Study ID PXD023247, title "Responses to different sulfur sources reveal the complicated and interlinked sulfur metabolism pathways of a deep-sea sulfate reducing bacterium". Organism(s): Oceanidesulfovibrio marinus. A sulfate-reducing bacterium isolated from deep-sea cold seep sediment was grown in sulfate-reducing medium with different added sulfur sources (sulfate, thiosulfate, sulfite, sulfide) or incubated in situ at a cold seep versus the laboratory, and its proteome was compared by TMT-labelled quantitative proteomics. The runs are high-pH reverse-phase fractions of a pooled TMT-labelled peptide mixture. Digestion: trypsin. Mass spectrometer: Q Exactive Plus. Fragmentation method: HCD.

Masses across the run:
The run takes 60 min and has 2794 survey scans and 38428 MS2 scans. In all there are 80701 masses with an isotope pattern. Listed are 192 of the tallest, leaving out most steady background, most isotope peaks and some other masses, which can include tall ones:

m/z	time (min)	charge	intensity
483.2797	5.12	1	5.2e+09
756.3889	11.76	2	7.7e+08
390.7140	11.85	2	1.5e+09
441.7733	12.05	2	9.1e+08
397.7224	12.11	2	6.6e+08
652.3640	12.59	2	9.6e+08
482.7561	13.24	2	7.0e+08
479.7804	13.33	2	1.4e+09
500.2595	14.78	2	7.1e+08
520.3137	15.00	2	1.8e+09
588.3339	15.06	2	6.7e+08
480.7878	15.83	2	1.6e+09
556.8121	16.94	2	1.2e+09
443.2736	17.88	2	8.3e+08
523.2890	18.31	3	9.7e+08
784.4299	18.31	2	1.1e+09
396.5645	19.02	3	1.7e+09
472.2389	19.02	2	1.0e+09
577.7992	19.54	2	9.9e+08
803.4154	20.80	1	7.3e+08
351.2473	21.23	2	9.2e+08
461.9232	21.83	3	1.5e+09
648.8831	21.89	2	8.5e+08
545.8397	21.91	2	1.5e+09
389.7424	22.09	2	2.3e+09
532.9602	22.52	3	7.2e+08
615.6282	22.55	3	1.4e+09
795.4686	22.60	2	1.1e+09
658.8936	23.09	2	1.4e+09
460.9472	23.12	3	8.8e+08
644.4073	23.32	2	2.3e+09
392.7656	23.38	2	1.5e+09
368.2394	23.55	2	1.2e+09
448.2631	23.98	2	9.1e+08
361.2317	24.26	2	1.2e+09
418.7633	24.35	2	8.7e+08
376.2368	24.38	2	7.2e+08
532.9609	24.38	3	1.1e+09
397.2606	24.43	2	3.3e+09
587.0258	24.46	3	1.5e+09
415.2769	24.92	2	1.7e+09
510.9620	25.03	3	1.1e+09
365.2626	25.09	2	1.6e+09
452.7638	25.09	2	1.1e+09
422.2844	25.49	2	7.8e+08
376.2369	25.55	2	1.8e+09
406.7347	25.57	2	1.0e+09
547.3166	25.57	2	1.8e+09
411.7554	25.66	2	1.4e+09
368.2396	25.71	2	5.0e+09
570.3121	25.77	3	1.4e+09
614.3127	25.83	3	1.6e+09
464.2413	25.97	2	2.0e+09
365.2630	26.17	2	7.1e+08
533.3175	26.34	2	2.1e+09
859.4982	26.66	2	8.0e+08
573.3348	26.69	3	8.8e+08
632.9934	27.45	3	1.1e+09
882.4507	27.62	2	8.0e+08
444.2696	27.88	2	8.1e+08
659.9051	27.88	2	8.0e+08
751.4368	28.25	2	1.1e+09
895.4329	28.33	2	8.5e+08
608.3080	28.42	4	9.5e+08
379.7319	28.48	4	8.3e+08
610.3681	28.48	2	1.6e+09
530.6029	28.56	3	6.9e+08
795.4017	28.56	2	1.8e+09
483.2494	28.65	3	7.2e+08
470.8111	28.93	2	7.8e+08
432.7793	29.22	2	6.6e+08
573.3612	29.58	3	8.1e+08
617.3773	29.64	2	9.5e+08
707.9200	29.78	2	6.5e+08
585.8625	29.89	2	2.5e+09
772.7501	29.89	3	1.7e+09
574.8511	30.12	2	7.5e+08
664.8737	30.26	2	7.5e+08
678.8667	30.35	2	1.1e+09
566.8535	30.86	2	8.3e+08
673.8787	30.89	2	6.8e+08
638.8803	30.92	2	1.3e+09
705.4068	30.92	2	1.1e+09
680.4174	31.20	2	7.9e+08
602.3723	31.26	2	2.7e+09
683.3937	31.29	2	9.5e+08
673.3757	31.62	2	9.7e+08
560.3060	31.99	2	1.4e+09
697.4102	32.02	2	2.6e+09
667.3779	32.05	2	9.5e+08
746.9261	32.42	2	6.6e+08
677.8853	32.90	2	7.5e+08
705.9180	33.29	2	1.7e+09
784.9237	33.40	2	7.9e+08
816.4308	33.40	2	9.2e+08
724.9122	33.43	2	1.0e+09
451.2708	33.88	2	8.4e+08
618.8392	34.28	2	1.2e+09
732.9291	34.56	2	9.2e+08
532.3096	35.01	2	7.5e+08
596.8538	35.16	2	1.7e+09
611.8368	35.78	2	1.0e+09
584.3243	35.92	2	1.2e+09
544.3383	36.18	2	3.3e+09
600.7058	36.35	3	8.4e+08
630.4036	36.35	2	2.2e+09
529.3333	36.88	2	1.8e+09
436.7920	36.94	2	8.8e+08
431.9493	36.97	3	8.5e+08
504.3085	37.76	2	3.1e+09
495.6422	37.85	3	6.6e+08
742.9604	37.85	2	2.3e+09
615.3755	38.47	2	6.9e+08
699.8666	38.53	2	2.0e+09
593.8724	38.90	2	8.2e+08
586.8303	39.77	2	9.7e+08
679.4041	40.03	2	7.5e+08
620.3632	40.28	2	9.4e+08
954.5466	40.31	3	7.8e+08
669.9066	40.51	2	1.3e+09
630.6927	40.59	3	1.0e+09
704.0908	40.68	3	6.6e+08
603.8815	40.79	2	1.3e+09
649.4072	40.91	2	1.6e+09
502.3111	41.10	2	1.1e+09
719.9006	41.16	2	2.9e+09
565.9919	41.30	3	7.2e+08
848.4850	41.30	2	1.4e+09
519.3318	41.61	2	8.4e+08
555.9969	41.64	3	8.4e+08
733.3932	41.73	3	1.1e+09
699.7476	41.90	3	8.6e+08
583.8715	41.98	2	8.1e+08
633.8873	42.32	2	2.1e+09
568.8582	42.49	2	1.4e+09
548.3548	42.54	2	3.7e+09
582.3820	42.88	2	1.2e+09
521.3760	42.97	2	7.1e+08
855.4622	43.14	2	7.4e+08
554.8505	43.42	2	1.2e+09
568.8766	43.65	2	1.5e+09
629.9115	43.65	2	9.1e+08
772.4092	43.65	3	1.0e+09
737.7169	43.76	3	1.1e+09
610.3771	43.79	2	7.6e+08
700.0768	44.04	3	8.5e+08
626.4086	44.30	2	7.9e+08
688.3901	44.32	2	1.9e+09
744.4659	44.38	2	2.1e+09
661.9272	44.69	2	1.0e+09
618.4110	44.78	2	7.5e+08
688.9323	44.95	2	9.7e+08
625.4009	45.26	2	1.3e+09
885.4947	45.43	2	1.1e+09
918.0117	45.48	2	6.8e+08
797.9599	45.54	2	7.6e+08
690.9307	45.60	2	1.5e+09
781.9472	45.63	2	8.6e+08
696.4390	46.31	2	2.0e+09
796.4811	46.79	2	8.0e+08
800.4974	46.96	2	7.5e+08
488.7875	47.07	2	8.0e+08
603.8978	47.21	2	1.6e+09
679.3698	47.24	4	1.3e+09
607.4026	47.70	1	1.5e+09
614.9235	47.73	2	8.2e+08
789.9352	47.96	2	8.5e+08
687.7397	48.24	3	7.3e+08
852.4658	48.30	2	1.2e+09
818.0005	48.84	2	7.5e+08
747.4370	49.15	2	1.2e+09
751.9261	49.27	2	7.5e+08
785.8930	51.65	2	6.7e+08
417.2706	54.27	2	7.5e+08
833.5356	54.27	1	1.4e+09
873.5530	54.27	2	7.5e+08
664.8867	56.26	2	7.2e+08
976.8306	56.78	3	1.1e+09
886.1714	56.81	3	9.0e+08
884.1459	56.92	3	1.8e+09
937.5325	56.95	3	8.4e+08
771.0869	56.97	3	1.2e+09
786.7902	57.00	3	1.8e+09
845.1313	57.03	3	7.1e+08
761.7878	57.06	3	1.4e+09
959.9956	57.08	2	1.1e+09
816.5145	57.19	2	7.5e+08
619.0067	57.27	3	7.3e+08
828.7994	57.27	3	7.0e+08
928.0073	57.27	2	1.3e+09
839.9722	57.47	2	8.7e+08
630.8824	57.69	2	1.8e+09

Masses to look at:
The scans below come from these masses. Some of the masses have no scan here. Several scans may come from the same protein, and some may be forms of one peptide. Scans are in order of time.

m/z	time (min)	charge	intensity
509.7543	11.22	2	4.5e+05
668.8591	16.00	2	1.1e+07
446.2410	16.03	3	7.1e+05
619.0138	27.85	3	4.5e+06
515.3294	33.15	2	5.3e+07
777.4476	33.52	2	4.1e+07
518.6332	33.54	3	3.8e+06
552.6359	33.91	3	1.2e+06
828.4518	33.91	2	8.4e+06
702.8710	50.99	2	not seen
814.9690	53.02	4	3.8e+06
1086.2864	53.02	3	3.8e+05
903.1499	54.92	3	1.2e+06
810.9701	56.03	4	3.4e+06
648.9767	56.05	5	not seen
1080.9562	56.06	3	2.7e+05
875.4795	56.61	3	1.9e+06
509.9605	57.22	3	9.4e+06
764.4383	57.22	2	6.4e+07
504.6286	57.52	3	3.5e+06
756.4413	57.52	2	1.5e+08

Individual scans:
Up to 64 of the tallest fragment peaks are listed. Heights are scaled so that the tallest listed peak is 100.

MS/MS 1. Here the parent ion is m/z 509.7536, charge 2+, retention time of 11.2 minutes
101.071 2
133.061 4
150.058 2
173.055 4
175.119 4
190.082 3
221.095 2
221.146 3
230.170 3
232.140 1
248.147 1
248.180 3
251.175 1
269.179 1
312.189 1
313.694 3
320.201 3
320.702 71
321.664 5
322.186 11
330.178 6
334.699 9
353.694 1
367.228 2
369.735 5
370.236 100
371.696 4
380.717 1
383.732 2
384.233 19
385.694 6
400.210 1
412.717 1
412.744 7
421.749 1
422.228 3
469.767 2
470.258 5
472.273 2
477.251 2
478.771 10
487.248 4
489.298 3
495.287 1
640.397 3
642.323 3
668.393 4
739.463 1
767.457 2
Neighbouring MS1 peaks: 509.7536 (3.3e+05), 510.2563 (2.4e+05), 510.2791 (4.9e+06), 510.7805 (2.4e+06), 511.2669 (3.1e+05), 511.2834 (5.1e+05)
First choice: [TMT6plex]-HAGM[Oxidation]QVM (80%)
Protein: Dihydroxy-acid dehydratase (ilvD, A0A6P1ZKK4), if the peptide is right
Fragment matches: 385.69 = b(5)++ | 321.66 = b(4)++ | 230.17 = whole tag | 642.32 = b(4) | 101.07 = imm(Q) | 367.23 = b(1) | 150.06 = y(1) | 495.29 = b(3)

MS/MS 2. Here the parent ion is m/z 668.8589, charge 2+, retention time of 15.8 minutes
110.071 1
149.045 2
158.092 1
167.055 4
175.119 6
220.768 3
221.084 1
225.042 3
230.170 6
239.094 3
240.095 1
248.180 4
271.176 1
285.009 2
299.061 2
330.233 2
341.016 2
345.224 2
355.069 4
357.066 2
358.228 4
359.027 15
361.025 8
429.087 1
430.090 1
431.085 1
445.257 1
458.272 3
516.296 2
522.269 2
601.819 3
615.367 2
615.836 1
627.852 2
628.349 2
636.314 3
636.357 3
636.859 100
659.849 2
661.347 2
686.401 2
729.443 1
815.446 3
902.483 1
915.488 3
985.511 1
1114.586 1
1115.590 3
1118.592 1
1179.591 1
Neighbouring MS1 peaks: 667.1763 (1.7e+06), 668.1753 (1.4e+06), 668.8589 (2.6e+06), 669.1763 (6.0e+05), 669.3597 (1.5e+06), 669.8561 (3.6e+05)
First choice: [TMT6plex]-QSAVAESM[Oxidation]LR (90%)
Protein: Dihydroxy-acid dehydratase (ilvD, A0A6P1ZKK4)
Fragment matches: 636.86 = p-CH4SO++ | 175.12 = y(1) | 230.17 = whole tag | 358.23 = b(1) | 815.45 = b(6) | 915.49 = y(9)-CH4SO | 458.27 = y(4)-CH4SO | 615.37 = b(4) | 659.85 = p-H2O++ | 330.23 = a(1) | 516.30 = b(3) | 686.40 = b(5) | 522.27 = y(4) | 445.26 = b(2) | 902.48 = b(7) | 271.18 = y(2)-NH3 | 158.09 = y(1)-NH3 | 985.51 = b(8)-CH4SO

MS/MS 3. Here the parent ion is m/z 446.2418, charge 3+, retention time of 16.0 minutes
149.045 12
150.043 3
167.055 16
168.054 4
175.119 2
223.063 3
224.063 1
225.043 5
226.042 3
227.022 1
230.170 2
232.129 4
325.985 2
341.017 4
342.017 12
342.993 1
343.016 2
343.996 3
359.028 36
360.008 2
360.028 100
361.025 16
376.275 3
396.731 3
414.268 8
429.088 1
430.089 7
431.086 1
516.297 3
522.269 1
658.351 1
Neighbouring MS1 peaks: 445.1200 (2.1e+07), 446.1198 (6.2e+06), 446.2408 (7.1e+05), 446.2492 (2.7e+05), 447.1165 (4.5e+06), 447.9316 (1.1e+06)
The same neutral mass as scan 2, in a different charge state and at about the same time. Recurring here: that scan's b(3), y(1) and y(4).
First choice: [TMT6plex]-QSAVAESM[Oxidation]LR (90%)
Protein: Dihydroxy-acid dehydratase (ilvD, A0A6P1ZKK4)
Fragment matches: 516.30 = b(3) | 175.12 = y(1) | 230.17 = whole tag | 658.35 = y(6)-CH4SO | 522.27 = y(4)

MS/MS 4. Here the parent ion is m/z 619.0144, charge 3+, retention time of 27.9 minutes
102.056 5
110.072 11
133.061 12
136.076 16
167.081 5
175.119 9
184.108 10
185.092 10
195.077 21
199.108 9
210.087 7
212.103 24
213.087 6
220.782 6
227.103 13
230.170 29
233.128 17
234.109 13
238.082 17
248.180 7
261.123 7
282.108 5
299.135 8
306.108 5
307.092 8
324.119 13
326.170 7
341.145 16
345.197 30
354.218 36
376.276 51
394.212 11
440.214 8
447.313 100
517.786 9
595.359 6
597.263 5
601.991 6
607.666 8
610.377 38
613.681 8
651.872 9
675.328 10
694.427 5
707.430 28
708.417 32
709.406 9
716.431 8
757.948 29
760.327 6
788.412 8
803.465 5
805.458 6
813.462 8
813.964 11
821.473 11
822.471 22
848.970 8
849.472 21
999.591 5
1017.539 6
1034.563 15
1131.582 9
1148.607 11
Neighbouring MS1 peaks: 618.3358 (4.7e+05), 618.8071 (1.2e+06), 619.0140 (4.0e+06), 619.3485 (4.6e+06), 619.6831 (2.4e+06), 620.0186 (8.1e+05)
First choice: NPEVIRPIDNPYAK[TMT6plex] (99%)
Protein: Dihydroxy-acid dehydratase (ilvD, A0A6P1ZKK4)
Fragment matches: 447.31 = y(2) | 376.28 = y(1) | 610.38 = y(3) | 354.22 = y(4)++ | 708.42 = y(10)++ | 230.17 = whole tag | 757.95 = y(11)++ | 707.43 = y(4) | 212.10 = b(2) | 822.47 = y(12)++ | 195.08 = b(2)-NH3 | 233.13 = internal-PY-CO | 341.15 = b(3) | 136.08 = imm(Y) | 1034.56 = b(9) | 324.12 = b(3)-NH3 | 227.10 = internal-PE | 1148.61 = b(10) | 813.96 = y(12)-NH3++ | 821.47 = y(5) | 184.11 = a(2) | 709.41 = b(6) | 651.87 = y(9)++ | 1131.58 = b(10)-NH3 | 199.11 = internal-PE-CO | 517.79 = b(9)++ | 813.46 = y(12)-H2O++ | 440.21 = b(4) | 261.12 = internal-PY | 326.17 = internal-PEV | 1017.54 = b(9)-NH3 | 595.36 = internal-PEVIR | 102.06 = imm(E)

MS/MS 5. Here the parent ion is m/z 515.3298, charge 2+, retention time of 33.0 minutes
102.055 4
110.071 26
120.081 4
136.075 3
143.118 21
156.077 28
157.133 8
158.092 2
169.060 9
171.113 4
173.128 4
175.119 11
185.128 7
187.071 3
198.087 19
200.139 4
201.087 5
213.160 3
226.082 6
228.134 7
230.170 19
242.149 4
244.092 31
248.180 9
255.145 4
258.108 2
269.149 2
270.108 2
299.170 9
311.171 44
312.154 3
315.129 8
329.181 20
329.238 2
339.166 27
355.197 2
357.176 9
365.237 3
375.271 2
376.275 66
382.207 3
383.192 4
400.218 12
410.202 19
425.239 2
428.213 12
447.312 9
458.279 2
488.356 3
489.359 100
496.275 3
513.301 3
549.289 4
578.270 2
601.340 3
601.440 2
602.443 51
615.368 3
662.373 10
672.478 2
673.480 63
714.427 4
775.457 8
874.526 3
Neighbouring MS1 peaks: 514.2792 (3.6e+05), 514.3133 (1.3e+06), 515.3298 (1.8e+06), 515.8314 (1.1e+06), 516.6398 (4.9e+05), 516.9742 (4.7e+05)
First choice: EGGIAILK[TMT6plex] (99%)
Protein: Dihydroxy-acid dehydratase (ilvD, A0A6P1ZKK4)
Fragment matches: 489.36 = y(2) | 376.28 = y(1) | 673.48 = y(4) | 602.44 = y(3) | 244.09 = b(3) | 339.17 = b(4)-H2O | 143.12 = internal-GI-CO | 329.18 = a(4) | 230.17 = whole tag | 410.20 = b(5)-H2O | 428.21 = b(5) | 400.22 = a(5) | 169.06 = b(2)-H2O | 299.17 = internal-GGIA | 357.18 = b(4) | 157.13 = internal-IA-CO | 185.13 = internal-IA | 228.13 = internal-GGI | 226.08 = b(3)-H2O | 242.15 = internal-GIA | 102.06 = a(1) | 171.11 = internal-GI | 187.07 = b(2)

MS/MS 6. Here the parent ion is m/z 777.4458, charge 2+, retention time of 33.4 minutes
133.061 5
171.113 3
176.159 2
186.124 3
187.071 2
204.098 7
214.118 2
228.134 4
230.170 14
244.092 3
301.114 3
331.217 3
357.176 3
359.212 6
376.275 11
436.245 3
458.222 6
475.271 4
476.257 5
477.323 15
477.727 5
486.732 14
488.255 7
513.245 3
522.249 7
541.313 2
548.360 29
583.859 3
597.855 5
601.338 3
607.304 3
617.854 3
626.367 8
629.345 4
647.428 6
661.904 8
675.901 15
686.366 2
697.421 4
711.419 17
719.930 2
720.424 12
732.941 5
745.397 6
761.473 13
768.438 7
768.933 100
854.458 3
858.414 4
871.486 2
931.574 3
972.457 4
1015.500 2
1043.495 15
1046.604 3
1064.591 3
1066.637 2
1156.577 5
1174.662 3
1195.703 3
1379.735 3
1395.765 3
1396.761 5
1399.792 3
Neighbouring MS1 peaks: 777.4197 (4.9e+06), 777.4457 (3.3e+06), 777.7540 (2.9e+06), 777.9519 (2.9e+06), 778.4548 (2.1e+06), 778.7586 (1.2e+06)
First choice: [TMT6plex]-EELNRPLIGVAN (99%)
Protein: Dihydroxy-acid dehydratase (ilvD, A0A6P1ZKK4)
Fragment matches: 768.93 = p-NH3++ | 711.42 = b(11)++ | 675.90 = b(10)++ | 230.17 = whole tag | 626.37 = b(9)++ | 204.10 = y(2) | 488.26 = b(2) | 768.44 = p-H2O++ | 359.21 = b(1) | 597.86 = b(8)++ | 476.26 = b(6)-NH3++ | 133.06 = y(1) | 228.13 = internal-LN | 1064.59 = b(7)-NH3 | 617.85 = b(9)-NH3++ | 171.11 = internal-IG | 854.46 = b(5)-NH3 | 331.22 = a(1) | 357.18 = internal-ELN | 601.34 = b(3) | 1066.64 = y(10) | 541.31 = b(7)++ | 187.07 = y(2)-NH3 | 871.49 = b(5)

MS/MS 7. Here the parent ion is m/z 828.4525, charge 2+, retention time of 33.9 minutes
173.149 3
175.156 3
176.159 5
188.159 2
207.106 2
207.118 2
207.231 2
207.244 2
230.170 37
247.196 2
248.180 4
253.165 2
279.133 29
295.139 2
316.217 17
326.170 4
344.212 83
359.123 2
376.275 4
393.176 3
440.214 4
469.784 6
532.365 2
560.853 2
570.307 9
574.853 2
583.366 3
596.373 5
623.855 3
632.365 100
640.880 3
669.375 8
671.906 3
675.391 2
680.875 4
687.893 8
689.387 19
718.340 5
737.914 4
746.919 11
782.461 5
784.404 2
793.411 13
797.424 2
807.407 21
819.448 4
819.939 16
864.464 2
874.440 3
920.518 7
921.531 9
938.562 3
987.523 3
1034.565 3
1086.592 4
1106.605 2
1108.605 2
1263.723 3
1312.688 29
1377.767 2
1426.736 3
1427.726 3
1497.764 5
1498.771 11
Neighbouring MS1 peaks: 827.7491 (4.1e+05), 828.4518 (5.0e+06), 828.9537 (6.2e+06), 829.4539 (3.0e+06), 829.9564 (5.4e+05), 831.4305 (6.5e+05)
First choice: [TMT6plex]-NPEVIRPIDNPY (99%)
Protein: Dihydroxy-acid dehydratase (ilvD, A0A6P1ZKK4)
Fragment matches: 632.37 = b(9)++ | 344.21 = b(1) | 230.17 = whole tag | 279.13 = y(2) | 1312.69 = y(11) | 689.39 = b(10)++ | 316.22 = a(1) | 819.94 = p-NH3++ | 921.53 = b(6)-NH3 | 570.31 = b(3) | 669.38 = b(4) | 469.78 = b(6)++ | 782.46 = b(5) | 718.34 = y(6) | 737.91 = b(11)++ | 680.88 = b(10)-NH3++ | 1086.59 = y(9) | 440.21 = internal-PIDN | 326.17 = internal-PEV | 819.45 = p-H2O++ | 1263.72 = b(9) | 938.56 = b(6) | 393.18 = y(3) | 874.44 = y(7) | 623.86 = b(9)-NH3++ | 987.52 = y(8) | 574.85 = b(8)++ | 1377.77 = b(10)

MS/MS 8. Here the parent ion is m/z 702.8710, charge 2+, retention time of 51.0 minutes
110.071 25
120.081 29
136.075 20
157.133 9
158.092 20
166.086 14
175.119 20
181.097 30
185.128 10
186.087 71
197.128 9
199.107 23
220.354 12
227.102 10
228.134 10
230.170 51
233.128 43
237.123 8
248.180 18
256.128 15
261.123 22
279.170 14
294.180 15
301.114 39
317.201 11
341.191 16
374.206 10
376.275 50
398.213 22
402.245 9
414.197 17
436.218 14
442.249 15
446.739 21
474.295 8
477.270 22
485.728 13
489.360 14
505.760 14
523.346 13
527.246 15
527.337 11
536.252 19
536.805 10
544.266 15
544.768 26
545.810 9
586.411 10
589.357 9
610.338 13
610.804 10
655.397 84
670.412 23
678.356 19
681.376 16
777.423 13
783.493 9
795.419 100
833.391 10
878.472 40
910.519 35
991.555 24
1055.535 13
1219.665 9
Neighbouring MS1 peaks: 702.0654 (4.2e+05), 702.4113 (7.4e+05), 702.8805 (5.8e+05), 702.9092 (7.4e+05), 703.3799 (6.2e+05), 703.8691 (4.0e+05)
First choice: NADLITVFEAVGR (90%)
Protein: Dihydroxy-acid dehydratase (ilvD, A0A6P1ZKK4)
Fragment matches: 186.09 = b(2) | 878.47 = y(8) | 301.11 = b(3) | 120.08 = imm(F) | 991.56 = y(9) | 158.09 = a(2) | 175.12 = y(1) | 678.36 = y(6) | 414.20 = b(4) | 610.34 = y(11)++ | 777.42 = y(7) | 228.13 = internal-AVG | 1219.67 = y(11) | 402.25 = y(4)

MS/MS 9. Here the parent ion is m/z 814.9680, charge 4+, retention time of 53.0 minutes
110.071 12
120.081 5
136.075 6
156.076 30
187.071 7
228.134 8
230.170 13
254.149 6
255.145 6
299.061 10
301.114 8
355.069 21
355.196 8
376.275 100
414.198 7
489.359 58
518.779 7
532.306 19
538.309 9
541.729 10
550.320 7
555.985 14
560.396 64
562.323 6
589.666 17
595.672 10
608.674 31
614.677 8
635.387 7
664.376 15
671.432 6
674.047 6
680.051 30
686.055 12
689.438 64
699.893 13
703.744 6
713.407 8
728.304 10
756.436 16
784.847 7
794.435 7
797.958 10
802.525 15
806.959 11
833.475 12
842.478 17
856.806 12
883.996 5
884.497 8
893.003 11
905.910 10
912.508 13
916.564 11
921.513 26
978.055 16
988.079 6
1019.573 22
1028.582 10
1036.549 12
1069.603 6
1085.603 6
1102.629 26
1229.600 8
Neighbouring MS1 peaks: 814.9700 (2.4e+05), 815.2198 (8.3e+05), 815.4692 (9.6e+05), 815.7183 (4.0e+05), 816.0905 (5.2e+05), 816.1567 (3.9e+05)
First choice: [TMT6plex]-K[TMT6plex]DM[Oxidation]LHLDALTATGLTVGENLEALK[TMT6plex] (99%)
Protein: Dihydroxy-acid dehydratase (ilvD, A0A6P1ZKK4)
Fragment matches: 376.28 = y(1) | 689.44 = y(4) | 560.40 = y(3) | 489.36 = y(2) | 1102.63 = y(8) | 921.51 = b(13)++ | 1019.57 = b(15)-H2O++ | 842.48 = b(11)++ | 756.44 = b(9)++ | 978.06 = b(14)++ | 802.53 = y(5) | 664.38 = b(7)++ | 230.17 = whole tag | 912.51 = b(13)-H2O++ | 699.89 = b(8)++ | 833.48 = b(11)-H2O++ | 856.81 = b(20)+++ | 110.07 = imm(H) | 686.06 = b(15)+++ | 806.96 = b(10)++ | 916.56 = y(6) | 893.00 = b(12)++ | 595.67 = b(12)+++ | 797.96 = b(10)-H2O++ | 1028.58 = b(15)++ | 538.31 = b(10)+++ | 884.50 = b(12)-H2O++ 13C | 614.68 = b(13)+++ | 301.11 = internal-GEN | 228.13 = internal-NL | 187.07 = internal-DA | 550.32 = b(5)++ | 414.20 = internal-GENL | 1085.60 = y(8)-NH3 | 671.43 = y(4)-H2O | 1069.60 = b(16)-NH3++ | 884.00 = b(12)-H2O++

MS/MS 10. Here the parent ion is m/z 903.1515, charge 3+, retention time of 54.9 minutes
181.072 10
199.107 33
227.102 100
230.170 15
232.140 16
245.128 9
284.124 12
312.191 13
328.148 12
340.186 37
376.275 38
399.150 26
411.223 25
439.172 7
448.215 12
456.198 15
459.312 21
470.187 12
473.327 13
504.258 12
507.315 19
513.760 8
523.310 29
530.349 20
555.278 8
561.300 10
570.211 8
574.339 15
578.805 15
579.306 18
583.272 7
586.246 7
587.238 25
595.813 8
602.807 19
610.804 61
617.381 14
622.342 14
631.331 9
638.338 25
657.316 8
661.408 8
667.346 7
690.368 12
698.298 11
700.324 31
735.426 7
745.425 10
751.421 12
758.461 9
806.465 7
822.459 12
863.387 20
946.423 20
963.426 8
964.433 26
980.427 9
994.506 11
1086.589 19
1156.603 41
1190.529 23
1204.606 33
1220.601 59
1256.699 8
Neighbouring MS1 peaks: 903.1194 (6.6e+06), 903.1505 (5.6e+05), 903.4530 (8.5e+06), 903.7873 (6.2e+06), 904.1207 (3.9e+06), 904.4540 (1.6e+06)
First choice: [TMT6plex]-EMLSPTSSIAGM[Oxidation]GLGGQVALITDGR at M+1 (55%)
Protein: Dihydroxy-acid dehydratase (ilvD, A0A6P1ZKK4), if the peptide is right
Fragment matches: 1086.59 = y(11) | 232.14 = y(2) | 230.17 = whole tag | 690.37 = b(4) | 448.22 = y(4) | 561.30 = y(5) | 745.43 = y(7) | 1256.70 = y(13)

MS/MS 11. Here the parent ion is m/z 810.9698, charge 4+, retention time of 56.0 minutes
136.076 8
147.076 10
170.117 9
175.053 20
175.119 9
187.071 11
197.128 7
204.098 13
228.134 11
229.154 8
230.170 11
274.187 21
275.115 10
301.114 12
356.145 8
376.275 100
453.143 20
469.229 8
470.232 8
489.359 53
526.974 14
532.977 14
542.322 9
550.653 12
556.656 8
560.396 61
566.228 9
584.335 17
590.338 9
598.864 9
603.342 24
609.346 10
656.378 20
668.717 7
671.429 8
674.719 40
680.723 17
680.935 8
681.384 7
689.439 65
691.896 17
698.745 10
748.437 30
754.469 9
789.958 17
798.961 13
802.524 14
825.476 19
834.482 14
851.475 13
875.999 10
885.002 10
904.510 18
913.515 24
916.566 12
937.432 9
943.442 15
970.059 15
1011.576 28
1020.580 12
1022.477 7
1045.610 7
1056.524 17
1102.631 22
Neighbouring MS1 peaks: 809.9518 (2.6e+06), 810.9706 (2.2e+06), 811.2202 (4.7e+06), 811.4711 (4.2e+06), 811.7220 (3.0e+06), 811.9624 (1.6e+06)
Relative to scan 9, this peptide measures about 15.99 Da lighter. Recurring here: scan 9's y(1), y(2), y(3), y(4), y(5), y(6) and y(8). Moved by the same mass, divided by the ion's charge: scan 9's b(5)++ to 542.32, b(7)++ to 656.38, b(8)++ to 691.90, b(9)++ to 748.44, b(10)++ to 798.96.
First choice: [TMT6plex]-K[TMT6plex]DMLHLDALTATGLTVGENLEALK[TMT6plex] (99%)
Protein: Dihydroxy-acid dehydratase (ilvD, A0A6P1ZKK4)
Fragment matches: 376.28 = y(1) | 689.44 = y(4) | 560.40 = y(3) | 489.36 = y(2) | 748.44 = b(9)++ | 1011.58 = b(15)-H2O++ | 913.52 = b(13)++ | 1102.63 = y(8) | 656.38 = b(7)++ | 825.48 = b(11)-H2O++ | 904.51 = b(13)-H2O++ | 680.72 = b(15)+++ | 691.90 = b(8)++ | 789.96 = b(10)-H2O++ | 970.06 = b(14)++ | 802.52 = y(5) | 834.48 = b(11)++ | 532.98 = b(10)+++ | 851.48 = b(20)+++ | 798.96 = b(10)++ | 916.57 = y(6) | 1020.58 = b(15)++ | 301.11 = internal-GEN | 230.17 = whole tag | 228.13 = internal-NL | 187.07 = internal-DA | 885.00 = b(12)++ | 876.00 = b(12)-H2O++ | 609.35 = b(13)+++ | 598.86 = b(6)++ | 542.32 = b(5)++ | 590.34 = b(12)+++ | 556.66 = b(11)+++ | 671.43 = y(4)-H2O | 1045.61 = y(7)

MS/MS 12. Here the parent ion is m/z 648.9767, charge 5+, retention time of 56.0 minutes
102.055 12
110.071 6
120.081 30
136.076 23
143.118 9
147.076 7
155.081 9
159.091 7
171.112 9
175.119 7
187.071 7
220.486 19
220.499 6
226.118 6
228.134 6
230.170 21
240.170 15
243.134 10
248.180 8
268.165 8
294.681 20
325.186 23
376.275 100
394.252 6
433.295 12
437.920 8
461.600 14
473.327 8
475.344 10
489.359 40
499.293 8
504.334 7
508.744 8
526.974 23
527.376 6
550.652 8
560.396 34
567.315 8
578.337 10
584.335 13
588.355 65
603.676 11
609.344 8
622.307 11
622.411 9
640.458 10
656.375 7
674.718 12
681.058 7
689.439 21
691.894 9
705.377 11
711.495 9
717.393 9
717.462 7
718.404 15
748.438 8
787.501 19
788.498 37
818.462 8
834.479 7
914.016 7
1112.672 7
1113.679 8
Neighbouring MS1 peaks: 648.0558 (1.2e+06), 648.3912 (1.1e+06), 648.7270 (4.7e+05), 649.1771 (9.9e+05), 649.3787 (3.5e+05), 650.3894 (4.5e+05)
Same neutral mass as scan 11, at another charge and at about the same time. The peaks in common include scan 11's b(8)++, b(9)++, b(11)++, b(13)+++, y(1), y(2), y(3) and y(4).
First choice: [TMT6plex]-K[TMT6plex]DMLHLDALTATGLTVGENLEALK[TMT6plex] (90%)
Protein: Dihydroxy-acid dehydratase (ilvD, A0A6P1ZKK4)
Fragment matches: 376.28 = y(1) | 489.36 = y(2) | 560.40 = y(3) | 230.17 = whole tag | 689.44 = y(4) | 461.60 = b(8)+++ | 102.06 = imm(E) | 691.89 = b(8)++ | 748.44 = b(9)++ | 609.34 = b(13)+++ | 499.29 = b(9)+++ | 437.92 = b(7)+++ | 834.48 = b(11)++ | 656.38 = b(7)++ | 110.07 = imm(H)

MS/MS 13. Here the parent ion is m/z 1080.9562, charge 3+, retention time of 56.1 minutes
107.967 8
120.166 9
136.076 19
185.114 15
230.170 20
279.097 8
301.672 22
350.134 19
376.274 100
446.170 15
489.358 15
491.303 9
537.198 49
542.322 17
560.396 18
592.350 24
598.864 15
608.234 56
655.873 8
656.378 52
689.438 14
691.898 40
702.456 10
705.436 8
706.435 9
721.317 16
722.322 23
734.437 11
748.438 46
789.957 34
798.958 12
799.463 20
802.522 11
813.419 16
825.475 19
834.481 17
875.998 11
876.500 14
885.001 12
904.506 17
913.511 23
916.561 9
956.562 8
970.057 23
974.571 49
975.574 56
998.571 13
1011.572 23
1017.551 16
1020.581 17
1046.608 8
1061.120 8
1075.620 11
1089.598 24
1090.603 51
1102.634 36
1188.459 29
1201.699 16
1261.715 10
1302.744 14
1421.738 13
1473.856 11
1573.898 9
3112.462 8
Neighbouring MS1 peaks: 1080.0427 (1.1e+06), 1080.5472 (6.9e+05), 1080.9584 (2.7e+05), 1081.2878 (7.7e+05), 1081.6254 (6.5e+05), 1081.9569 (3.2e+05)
Same neutral mass as scan 12, at another charge and at about the same time. The peaks in common include that scan's b(7)++, b(8)++, b(9)++, b(11)++, y(1), y(2), y(3) and y(4).
First choice: [TMT6plex]-K[TMT6plex]DMLHLDALTATGLTVGENLEALK[TMT6plex] (99%)
Protein: Dihydroxy-acid dehydratase (ilvD, A0A6P1ZKK4)
Fragment matches: 376.27 = y(1) | 656.38 = b(7)++ | 748.44 = b(9)++ | 691.90 = b(8)++ | 1102.63 = y(8) | 789.96 = b(10)-H2O++ | 592.35 = y(9)-H2O++ | 1011.57 = b(15)-H2O++ | 913.51 = b(13)++ | 970.06 = b(14)++ | 230.17 = whole tag | 799.46 = b(10)++ 13C | 825.48 = b(11)-H2O++ | 560.40 = y(3) | 834.48 = b(11)++ | 1020.58 = b(15)++ | 542.32 = b(5)++ | 904.51 = b(13)-H2O++ | 1201.70 = y(9) | 598.86 = b(6)++ | 489.36 = y(2) | 689.44 = y(4) | 876.50 = b(12)-H2O++ 13C | 1302.74 = y(10) | 885.00 = b(12)++ | 798.96 = b(10)++ | 802.52 = y(5) | 876.00 = b(12)-H2O++ | 702.46 = b(2) | 916.56 = y(6) | 1573.90 = y(13)

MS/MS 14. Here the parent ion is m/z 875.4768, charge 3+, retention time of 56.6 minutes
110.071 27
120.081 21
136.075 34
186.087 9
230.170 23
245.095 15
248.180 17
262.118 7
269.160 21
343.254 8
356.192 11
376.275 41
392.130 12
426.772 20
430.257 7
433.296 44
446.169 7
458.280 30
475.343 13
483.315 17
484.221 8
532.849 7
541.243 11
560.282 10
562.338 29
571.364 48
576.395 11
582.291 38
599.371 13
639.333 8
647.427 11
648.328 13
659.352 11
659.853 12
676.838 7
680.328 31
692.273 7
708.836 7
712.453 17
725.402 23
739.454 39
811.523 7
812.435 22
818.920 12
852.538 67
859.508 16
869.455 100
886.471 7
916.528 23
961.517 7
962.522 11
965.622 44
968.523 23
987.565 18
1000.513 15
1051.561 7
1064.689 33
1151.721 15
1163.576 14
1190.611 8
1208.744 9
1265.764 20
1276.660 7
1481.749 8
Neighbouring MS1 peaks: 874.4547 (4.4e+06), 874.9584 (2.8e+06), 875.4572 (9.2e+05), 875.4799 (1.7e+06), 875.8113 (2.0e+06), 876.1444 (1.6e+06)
First choice: [TMT6plex]-LDIPAILVSGGPM[Oxidation]M[Oxidation]VGSYEGK[TMT6plex] (99%)
Protein: Dihydroxy-acid dehydratase (ilvD, A0A6P1ZKK4)
Fragment matches: 869.46 = y(6) | 852.54 = b(6) | 571.36 = b(3) | 433.30 = y(2) | 965.62 = b(7) | 376.28 = y(1) | 739.45 = b(5) | 136.08 = imm(Y) | 1064.69 = b(8) | 680.33 = y(10)++ | 458.28 = b(2) | 562.34 = y(3) | 725.40 = y(4) | 968.52 = y(7) | 230.17 = whole tag | 812.44 = y(5) | 1265.76 = b(11) | 1151.72 = b(9) | 245.10 = internal-PM[Oxidation] | 648.33 = y(10)-CH4SO++ | 392.13 = internal-PM[Oxidation]M[Oxidation] | 1208.74 = b(10) | 343.25 = b(1) | 676.84 = y(11)-CH4SO++ | 708.84 = y(11)++ | 1051.56 = y(8)-CH4SO

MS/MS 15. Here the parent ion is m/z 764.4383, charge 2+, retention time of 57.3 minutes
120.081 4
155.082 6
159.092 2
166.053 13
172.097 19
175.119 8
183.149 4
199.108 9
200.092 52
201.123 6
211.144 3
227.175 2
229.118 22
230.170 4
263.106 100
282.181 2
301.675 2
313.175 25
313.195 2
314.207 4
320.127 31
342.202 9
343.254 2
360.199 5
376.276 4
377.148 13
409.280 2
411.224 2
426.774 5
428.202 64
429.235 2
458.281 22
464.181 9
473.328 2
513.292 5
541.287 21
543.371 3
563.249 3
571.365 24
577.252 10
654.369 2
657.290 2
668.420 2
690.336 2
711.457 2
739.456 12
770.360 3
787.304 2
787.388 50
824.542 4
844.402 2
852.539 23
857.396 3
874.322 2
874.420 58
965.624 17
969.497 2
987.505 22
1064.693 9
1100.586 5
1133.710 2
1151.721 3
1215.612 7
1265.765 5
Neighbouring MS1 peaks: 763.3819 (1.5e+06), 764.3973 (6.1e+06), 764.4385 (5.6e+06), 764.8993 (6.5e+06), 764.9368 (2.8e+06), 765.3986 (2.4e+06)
Against scan 14, this peptide measures about 1096.55 Da lighter. Recurring here: that scan's b(2), b(3), b(5), b(6), b(7), b(8), b(9) and b(11).
First choice: [TMT6plex]-LDIPAILVSGGPM[Oxidation] (99%)
Protein: Dihydroxy-acid dehydratase (ilvD, A0A6P1ZKK4)
Fragment matches: 263.11 = y(2) | 320.13 = y(3) | 571.37 = b(3) | 852.54 = b(6) | 458.28 = b(2) | 965.62 = b(7) | 377.15 = y(4) | 166.05 = y(1) | 739.46 = b(5) | 464.18 = y(5) | 1064.69 = b(8) | 199.11 = y(2)-CH4SO | 1265.77 = b(11) | 230.17 = whole tag | 824.54 = a(6) | 1151.72 = b(9) | 543.37 = a(3) | 563.25 = y(6) | 343.25 = b(1) | 668.42 = b(4) | 282.18 = internal-IPA | 711.46 = a(5) | 1133.71 = b(9)-H2O

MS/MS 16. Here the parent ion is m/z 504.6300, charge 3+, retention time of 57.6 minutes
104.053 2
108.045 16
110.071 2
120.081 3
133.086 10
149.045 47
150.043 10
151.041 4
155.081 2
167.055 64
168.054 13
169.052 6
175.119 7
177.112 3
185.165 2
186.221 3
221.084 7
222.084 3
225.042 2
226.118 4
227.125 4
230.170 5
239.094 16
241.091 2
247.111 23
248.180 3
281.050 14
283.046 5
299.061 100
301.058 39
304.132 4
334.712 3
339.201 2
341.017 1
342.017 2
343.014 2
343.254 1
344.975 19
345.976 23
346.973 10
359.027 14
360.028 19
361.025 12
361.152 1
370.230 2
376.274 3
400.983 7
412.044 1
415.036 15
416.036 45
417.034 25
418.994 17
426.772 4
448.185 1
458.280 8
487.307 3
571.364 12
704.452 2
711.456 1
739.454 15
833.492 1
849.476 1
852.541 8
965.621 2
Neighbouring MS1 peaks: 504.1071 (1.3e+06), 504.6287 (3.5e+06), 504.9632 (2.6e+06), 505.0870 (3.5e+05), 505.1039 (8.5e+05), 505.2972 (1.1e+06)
Relative to scan 15, the neutral mass is about 15.99 Da lighter. The peaks in common include scan 15's b(1), b(2), b(3), b(5), b(6) and b(7). Shifted by that mass: that scan's y(2) to 247.11, y(3) to 304.13, y(4) to 361.15, y(5) to 448.19.
First choice: [TMT6plex]-LDIPAILVSGGPM (90%)
Protein: Dihydroxy-acid dehydratase (ilvD, A0A6P1ZKK4)
Fragment matches: 247.11 = y(2) | 739.45 = b(5) | 571.36 = b(3) | 852.54 = b(6) | 458.28 = b(2) | 230.17 = whole tag | 304.13 = y(3) | 965.62 = b(7) | 104.05 = imm(M) | 448.19 = y(5) | 343.25 = b(1) | 361.15 = y(4) | 711.46 = a(5)

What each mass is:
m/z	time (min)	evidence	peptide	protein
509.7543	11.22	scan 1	[TMT6plex]-HAGM[Oxidation]QVM (uncertain)	ilvD, if the peptide is right
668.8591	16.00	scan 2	[TMT6plex]-QSAVAESM[Oxidation]LR	ilvD
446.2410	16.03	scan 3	[TMT6plex]-QSAVAESM[Oxidation]LR	ilvD
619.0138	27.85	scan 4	NPEVIRPIDNPYAK[TMT6plex]	ilvD
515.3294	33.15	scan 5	EGGIAILK[TMT6plex]	ilvD
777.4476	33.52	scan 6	[TMT6plex]-EELNRPLIGVAN	ilvD
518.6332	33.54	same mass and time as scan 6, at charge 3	[TMT6plex]-EELNRPLIGVAN	ilvD
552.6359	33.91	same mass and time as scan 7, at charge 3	[TMT6plex]-NPEVIRPIDNPY	ilvD
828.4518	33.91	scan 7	[TMT6plex]-NPEVIRPIDNPY	ilvD
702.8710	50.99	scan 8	NADLITVFEAVGR	ilvD
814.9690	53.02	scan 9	[TMT6plex]-K[TMT6plex]DM[Oxidation]LHLDALTATGLTVGENLEALK[TMT6plex]	ilvD
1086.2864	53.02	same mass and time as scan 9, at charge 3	[TMT6plex]-K[TMT6plex]DM[Oxidation]LHLDALTATGLTVGENLEALK[TMT6plex]	ilvD
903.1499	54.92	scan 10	[TMT6plex]-EMLSPTSSIAGM[Oxidation]GLGGQVALITDGR at M+1 (uncertain)	ilvD, if the peptide is right
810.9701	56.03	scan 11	[TMT6plex]-K[TMT6plex]DMLHLDALTATGLTVGENLEALK[TMT6plex]	ilvD
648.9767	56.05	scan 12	[TMT6plex]-K[TMT6plex]DMLHLDALTATGLTVGENLEALK[TMT6plex]	ilvD
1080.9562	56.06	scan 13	[TMT6plex]-K[TMT6plex]DMLHLDALTATGLTVGENLEALK[TMT6plex]	ilvD
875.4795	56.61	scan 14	[TMT6plex]-LDIPAILVSGGPM[Oxidation]M[Oxidation]VGSYEGK[TMT6plex]	ilvD
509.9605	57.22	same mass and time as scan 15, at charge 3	[TMT6plex]-LDIPAILVSGGPM[Oxidation]	ilvD
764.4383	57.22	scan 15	[TMT6plex]-LDIPAILVSGGPM[Oxidation]	ilvD
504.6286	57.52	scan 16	[TMT6plex]-LDIPAILVSGGPM	ilvD
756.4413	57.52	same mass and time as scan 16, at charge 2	[TMT6plex]-LDIPAILVSGGPM	ilvD

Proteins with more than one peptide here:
- Scans 2, 3, 4, 5, 6, 7, 8, 9, 11, 12, 13, 14, 15 and 16: 9 peptides of Dihydroxy-acid dehydratase (ilvD, A0A6P1ZKK4). These scans cover residues 27-38, 133-166, 330-353, 358-379 and 391-400 of its 559 residues. Scans 1 and 10 may belong here too.